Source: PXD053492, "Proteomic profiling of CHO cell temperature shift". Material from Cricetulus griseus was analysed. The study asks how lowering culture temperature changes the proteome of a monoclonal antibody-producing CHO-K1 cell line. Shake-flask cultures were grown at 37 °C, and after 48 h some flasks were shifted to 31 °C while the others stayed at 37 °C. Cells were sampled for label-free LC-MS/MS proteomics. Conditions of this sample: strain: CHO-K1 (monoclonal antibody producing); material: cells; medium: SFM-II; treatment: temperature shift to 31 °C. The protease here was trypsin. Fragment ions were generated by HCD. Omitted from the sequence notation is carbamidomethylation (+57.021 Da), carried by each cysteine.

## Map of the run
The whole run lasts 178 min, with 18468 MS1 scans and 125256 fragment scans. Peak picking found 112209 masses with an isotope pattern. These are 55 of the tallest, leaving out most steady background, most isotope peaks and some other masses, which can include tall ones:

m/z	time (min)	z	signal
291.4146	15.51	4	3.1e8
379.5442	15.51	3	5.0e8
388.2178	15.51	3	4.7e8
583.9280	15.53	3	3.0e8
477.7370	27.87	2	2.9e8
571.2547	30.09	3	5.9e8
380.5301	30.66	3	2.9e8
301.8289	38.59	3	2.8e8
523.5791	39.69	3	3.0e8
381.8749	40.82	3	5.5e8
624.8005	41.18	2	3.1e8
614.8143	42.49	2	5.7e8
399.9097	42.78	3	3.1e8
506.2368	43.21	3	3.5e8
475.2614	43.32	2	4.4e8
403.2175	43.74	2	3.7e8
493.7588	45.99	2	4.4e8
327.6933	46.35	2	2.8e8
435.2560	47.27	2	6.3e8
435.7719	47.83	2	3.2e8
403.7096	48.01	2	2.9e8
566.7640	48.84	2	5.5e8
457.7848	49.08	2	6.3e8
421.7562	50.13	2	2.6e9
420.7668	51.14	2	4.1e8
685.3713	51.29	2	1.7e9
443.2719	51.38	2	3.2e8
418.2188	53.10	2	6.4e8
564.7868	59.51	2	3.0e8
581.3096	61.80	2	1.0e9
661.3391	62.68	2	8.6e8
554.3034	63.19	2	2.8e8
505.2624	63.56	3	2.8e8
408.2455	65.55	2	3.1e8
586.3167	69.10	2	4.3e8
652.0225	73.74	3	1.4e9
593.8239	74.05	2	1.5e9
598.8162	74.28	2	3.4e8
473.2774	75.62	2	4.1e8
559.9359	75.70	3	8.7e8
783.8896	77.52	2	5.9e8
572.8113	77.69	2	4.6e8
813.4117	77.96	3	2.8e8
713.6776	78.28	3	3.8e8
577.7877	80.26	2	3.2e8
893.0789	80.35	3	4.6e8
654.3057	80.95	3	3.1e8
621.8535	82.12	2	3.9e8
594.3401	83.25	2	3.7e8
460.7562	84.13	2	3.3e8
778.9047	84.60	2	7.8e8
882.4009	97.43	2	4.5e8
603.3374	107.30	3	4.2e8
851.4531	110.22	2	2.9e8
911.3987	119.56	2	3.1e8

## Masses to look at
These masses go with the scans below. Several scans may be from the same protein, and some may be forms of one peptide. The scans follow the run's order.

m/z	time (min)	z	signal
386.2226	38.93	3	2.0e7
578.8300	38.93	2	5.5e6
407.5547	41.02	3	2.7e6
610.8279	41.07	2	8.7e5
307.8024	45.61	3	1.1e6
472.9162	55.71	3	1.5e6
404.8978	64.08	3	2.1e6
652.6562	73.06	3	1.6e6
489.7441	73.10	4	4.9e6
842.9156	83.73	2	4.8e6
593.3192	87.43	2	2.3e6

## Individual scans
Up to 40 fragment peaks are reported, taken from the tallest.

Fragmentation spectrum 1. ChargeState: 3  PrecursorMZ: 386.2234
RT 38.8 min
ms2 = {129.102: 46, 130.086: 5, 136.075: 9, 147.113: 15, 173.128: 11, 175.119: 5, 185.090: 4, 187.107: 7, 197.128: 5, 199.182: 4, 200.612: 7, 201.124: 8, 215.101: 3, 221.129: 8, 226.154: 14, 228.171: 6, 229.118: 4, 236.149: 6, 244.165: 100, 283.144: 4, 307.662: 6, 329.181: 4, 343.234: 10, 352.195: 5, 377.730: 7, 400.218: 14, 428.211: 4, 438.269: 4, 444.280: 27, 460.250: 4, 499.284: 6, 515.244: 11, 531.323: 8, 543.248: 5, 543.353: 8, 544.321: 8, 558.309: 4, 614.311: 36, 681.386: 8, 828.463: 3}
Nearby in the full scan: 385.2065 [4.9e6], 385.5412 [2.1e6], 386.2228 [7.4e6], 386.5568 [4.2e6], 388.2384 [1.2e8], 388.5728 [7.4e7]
Assignments: y(1)-H2O at 129.102, y(1)-NH3 at 130.086, y(1) at 147.113, internal VT-CO at 173.128, internal DV-CO at 187.107, internal VP at 197.128, b(4)(2+) at 200.612, internal VT at 201.124, internal DV at 215.101, y(2)-H2O at 226.154, b(2) at 228.171, y(2) at 244.165, b(6)(2+) at 307.662, y(3) at 343.234, b(4) at 400.218, y(4) at 444.280, b(5) at 499.284, y(5) at 543.353, b(6) at 614.311
Ranking: {"VKGDVDVTVPK": "very likely, 95%", "VKGDVDVSLPK": "long shot, 5%"}
The fragments do not clearly separate these candidates.

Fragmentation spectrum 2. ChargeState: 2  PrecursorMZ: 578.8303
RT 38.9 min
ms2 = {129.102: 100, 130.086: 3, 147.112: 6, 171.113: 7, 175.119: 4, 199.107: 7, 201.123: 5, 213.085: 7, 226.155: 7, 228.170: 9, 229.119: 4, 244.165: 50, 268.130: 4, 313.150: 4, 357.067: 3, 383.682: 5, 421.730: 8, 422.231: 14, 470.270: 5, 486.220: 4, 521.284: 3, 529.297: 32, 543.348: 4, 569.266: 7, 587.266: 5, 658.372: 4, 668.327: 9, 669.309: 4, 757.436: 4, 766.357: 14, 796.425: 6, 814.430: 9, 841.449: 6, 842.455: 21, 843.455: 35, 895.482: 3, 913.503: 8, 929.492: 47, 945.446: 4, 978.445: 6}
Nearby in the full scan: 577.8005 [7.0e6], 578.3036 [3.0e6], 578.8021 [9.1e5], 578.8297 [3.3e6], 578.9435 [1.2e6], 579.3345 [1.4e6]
Same neutral mass as scan 1, at another charge and at about the same time. The peaks in common include that scan's b(2), y(1), y(2) and y(5).
Assignments: y(1)-H2O at 129.102, y(1)-NH3 at 130.086, y(1) at 147.112, y(2)-H2O at 226.155, b(2) at 228.170, y(2) at 244.165, y(10)(2+) at 529.297, y(5) at 543.348, y(6) at 658.372, y(7) at 757.436, b(8)-H2O at 796.425, b(8) at 814.430, b(9)-H2O at 895.482, b(9) at 913.503, y(9) at 929.492
Ranking: {"VKGDVDVTVPK": "near certain, 98%"}

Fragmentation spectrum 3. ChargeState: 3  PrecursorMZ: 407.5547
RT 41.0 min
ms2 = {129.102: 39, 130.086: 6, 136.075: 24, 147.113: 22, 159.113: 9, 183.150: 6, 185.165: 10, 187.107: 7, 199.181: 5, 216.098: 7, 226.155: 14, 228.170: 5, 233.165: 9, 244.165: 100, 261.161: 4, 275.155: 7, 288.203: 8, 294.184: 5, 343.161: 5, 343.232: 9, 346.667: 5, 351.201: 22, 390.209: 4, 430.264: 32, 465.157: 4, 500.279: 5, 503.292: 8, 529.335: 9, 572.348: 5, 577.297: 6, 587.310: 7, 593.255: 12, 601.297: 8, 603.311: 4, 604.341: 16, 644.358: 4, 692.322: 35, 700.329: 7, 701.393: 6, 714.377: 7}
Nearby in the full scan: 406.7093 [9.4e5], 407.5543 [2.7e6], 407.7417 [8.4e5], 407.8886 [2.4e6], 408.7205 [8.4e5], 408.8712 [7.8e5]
Assignments: y(1)-H2O at 129.102, y(1)-NH3 at 130.086, imm. Y at 136.075, y(1) at 147.113, internal VS-CO at 159.113, internal VS at 187.107, y(2)-H2O at 226.155, b(2) at 228.170, y(2) at 244.165, y(3) at 343.232, b(6)(2+) at 346.667, y(4) at 430.264, internal GEYD at 465.157, y(5) at 529.335, b(5) at 577.297, y(6) at 644.358, b(6) at 692.322
Ranking: {"VKGEYDVSVPK": "near certain, 99%"}

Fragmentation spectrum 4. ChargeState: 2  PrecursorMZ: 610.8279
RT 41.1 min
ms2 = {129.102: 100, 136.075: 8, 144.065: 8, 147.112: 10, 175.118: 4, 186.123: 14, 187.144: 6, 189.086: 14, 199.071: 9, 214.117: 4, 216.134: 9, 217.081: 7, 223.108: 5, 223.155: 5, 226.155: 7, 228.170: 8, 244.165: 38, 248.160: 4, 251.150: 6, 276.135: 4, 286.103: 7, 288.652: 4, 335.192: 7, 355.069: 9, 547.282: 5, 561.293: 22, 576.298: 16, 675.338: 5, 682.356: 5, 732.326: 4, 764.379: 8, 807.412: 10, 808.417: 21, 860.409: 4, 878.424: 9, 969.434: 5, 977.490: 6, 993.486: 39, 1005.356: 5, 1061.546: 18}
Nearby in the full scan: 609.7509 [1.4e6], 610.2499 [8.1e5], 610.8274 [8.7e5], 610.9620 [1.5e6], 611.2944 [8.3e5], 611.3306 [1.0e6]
The same neutral mass as scan 3, in a different charge state and at about the same time. Recurring here: that scan's b(2), y(1) and y(2).
Assignments: y(1)-H2O at 129.102, imm. Y at 136.075, y(1) at 147.112, y(2)-H2O at 226.155, b(2) at 228.170, y(2) at 244.165, y(10)(2+) at 561.293, b(8)-H2O at 860.409, b(8) at 878.424, b(9) at 977.490, y(9) at 993.486
Ranking: {"VKGEYDVSVPK": "near certain, 99%"}

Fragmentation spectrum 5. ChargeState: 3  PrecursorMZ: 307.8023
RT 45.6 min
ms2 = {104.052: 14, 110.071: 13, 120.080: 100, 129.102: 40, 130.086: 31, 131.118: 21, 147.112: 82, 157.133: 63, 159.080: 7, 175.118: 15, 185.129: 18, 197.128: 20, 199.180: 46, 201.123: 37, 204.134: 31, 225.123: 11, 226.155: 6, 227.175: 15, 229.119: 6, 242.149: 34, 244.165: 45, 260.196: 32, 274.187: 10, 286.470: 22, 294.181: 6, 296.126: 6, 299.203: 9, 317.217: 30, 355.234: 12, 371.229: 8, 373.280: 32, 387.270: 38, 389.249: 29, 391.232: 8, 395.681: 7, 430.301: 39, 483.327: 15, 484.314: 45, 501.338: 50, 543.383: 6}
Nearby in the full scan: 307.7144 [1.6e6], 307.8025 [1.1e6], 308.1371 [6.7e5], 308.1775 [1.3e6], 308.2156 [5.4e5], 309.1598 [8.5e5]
Assignments: imm. M at 104.052, imm. H at 110.071, imm. F at 120.080, y(1)-H2O at 129.102, y(1)-NH3 at 130.086, y(1) at 147.112, precursor-CH4SO(3+) at 286.470, y(2) at 294.181, y(6)(2+) at 395.681
Ranking: {"MPDM(ox)HFK": "very likely, 90%"}

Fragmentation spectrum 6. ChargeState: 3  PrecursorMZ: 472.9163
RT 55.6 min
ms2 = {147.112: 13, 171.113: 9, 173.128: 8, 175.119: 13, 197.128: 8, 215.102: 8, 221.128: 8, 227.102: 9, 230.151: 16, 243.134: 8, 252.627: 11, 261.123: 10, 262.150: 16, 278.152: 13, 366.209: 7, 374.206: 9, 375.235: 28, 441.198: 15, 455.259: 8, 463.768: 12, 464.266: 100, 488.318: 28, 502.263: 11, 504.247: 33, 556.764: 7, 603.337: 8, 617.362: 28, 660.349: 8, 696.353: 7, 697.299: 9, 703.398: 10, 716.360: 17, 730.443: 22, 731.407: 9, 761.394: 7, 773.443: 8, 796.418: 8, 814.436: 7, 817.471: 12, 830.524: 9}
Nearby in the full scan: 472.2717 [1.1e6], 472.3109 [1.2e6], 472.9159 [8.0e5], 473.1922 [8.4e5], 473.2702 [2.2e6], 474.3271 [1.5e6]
Assignments: y(1) at 147.112, y(4)(2+) at 252.627, y(2)-NH3 at 261.123, y(2) at 278.152, y(4) at 504.247, b(8)-H2O at 796.418, b(8) at 814.436
Ranking: {"LKGEIDASVPEMK": "very likely, 90%"}

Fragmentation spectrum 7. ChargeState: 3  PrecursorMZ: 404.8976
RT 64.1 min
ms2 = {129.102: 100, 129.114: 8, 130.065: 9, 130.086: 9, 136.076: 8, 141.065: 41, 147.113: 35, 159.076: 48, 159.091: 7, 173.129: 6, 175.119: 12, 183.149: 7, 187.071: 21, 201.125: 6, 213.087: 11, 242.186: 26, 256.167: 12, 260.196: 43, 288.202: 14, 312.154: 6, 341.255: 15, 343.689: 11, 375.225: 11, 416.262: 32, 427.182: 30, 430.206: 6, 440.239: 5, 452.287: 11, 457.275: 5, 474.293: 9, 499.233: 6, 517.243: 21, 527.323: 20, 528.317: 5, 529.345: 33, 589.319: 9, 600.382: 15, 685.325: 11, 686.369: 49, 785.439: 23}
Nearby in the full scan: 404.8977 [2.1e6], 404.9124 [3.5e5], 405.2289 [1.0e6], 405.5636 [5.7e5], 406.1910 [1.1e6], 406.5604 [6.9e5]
Assignments: y(1)-H2O at 129.102, y(1)-NH3 at 130.086, y(1) at 147.113, a(2) at 159.076, b(2) at 187.071, y(2)-H2O at 242.186, y(2) at 260.196, internal VPD at 312.154, internal IKV at 341.255, y(6)(2+) at 343.689, y(3) at 375.225, internal PDVD at 427.182, y(8)(2+) at 457.275, y(4) at 474.293, b(5) at 527.323, y(5) at 589.319, y(6) at 686.369, y(7) at 785.439
Ranking: {"GEIKVPDVDIK": "near certain, 99%"}

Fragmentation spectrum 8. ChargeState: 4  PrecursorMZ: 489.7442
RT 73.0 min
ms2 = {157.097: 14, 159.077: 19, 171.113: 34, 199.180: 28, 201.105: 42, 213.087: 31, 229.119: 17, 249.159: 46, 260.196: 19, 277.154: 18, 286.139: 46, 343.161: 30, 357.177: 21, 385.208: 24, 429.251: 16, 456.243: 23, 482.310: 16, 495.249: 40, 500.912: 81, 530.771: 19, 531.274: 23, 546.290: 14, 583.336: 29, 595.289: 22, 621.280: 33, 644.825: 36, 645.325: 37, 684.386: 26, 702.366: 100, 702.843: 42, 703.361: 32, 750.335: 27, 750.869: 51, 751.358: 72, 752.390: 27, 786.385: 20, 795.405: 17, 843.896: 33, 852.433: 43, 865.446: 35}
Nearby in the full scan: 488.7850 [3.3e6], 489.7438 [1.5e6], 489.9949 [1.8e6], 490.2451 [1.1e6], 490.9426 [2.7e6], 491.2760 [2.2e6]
Assignments: b(2) at 157.097, y(2) at 260.196, internal GID at 286.139, internal GIDA at 357.177, b(4) at 385.208, b(5) at 456.243, y(8)(2+) at 495.249, y(13)(3+) at 500.912, y(9)(2+) at 530.771, y(9)(2+) 13C at 531.274, y(4) at 583.336, y(10)(2+) at 595.289, y(11)(2+) at 644.825, y(11)(2+) 13C at 645.325, y(13)(2+) at 750.869, y(14)(2+) at 786.385, y(6) at 795.405, y(15)(2+) at 843.896, y(7) at 852.433
Ranking: {"VGIDAPDVEAHGPDWHLK": "near certain, 99%"}

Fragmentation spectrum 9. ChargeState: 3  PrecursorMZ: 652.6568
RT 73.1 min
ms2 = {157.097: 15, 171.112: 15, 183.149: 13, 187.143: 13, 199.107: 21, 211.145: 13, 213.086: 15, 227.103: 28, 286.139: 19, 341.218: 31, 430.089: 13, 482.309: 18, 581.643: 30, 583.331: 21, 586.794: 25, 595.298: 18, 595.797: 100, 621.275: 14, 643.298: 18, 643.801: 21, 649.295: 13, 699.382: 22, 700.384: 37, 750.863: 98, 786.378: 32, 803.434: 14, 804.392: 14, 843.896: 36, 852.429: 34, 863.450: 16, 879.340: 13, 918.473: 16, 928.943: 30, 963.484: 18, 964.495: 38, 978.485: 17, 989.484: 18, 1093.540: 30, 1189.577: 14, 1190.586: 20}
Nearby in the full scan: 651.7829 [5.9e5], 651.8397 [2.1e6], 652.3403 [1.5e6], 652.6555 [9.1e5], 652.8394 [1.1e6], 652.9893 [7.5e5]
Same neutral mass as scan 8, in a different charge state and at about the same time. The peaks in common include that scan's b(2), y(4), y(7), y(10)(2+), y(13)(2+), y(14)(2+) and y(15)(2+).
Assignments: b(2) at 157.097, internal GID at 286.139, y(4) at 583.331, y(10)(2+) at 595.298, internal PDVEAH at 649.295, y(13)(2+) at 750.863, y(14)(2+) at 786.378, y(15)(2+) at 843.896, y(7) at 852.429, y(17)(2+) at 928.943, precursor(2+) at 978.485, y(8) at 989.484, y(10) at 1189.577
Ranking: {"VGIDAPDVEAHGPDWHLK": "near certain, 99%"}

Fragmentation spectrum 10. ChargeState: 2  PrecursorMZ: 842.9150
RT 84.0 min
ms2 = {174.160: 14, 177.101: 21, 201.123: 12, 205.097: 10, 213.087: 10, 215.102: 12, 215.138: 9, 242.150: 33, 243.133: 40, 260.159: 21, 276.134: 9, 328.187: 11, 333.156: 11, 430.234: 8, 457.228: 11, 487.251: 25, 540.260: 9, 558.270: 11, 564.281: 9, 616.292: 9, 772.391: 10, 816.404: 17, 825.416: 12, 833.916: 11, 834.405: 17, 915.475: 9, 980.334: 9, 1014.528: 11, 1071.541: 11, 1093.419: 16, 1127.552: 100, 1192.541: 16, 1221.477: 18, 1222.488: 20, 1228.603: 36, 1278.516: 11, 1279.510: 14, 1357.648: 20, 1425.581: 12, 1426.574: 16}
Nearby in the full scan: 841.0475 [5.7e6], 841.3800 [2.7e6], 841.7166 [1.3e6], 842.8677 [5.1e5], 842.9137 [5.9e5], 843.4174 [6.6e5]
Assignments: internal SL at 201.123, internal PD at 213.087, b(2) at 215.102, internal IE-CO at 215.138, internal IE at 243.133, b(3) at 328.187, y(4) at 430.234, b(4) at 457.228, y(5) at 487.251, b(5)-H2O at 540.260, b(5) at 558.270, y(11)(2+) at 564.281, y(6) at 616.292, y(8) at 816.404, precursor-H2O(2+) at 833.916, precursor-NH3(2+) at 834.405, y(9) at 915.475, y(11) at 1127.552, y(12) at 1228.603, y(13) at 1357.648
Ranking: {"VDIETPDVSLEGPEGK": "near certain, 99%"}

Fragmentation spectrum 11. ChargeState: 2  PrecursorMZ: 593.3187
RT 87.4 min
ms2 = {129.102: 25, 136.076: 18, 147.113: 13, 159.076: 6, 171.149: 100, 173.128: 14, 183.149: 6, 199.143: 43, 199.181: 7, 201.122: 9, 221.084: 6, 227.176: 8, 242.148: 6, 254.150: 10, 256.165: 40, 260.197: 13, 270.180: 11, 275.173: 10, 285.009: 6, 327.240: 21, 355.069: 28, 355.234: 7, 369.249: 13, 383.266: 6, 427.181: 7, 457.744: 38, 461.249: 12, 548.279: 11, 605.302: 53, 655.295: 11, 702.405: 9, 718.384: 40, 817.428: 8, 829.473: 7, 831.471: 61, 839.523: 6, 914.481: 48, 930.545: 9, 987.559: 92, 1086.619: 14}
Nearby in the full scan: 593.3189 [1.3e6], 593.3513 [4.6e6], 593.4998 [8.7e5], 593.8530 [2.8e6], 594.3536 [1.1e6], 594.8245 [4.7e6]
Assignments: y(1)-H2O at 129.102, y(1) at 147.113, b(2) at 159.076, b(3)-H2O at 254.150, y(2) at 260.197, y(8)(2+) at 457.744, y(6) at 702.405, y(7) at 817.428, y(8) at 914.481
Ranking: {"ASLPDVDLDLK": "near certain, 99%"}
Probably co-isolated: VVGVLLGSWQK [z=2] - b(2) at 199.143, b(3) at 256.165, y(2) at 275.173, b(4) at 355.234, y(3) at 461.249, y(4) at 548.279, y(5) at 605.302, y(6) at 718.384, y(7) at 831.471, y(8) at 930.545, y(9) at 987.559

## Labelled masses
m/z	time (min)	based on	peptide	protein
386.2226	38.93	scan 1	VKGDVDVTVPK	Ahnak
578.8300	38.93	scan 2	VKGDVDVTVPK	Ahnak
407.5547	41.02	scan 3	VKGEYDVSVPK	Ahnak
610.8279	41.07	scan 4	VKGEYDVSVPK	Ahnak
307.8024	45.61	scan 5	MPDM(ox)HFK	Ahnak
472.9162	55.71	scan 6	LKGEIDASVPEMK	Ahnak
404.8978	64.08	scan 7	GEIKVPDVDIK	Ahnak
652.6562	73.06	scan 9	VGIDAPDVEAHGPDWHLK	Ahnak
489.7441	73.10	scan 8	VGIDAPDVEAHGPDWHLK	Ahnak
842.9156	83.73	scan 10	VDIETPDVSLEGPEGK	Ahnak
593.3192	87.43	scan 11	ASLPDVDLDLK	Ahnak

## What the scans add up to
- Scans 1, 2, 3, 4, 5, 6, 7, 8, 9, 10 and 11: 8 peptides of Neuroblast differentiation-associated protein AHNAK isoform X20 (Ahnak, A0A9J7GVT0). These scans cover residues 1067-1077, 1162-1177, 1185-1191, 1209-1219, 1476-1486, 1490-1507, 1591-1601 and 1919-1931 of its 5551 residues.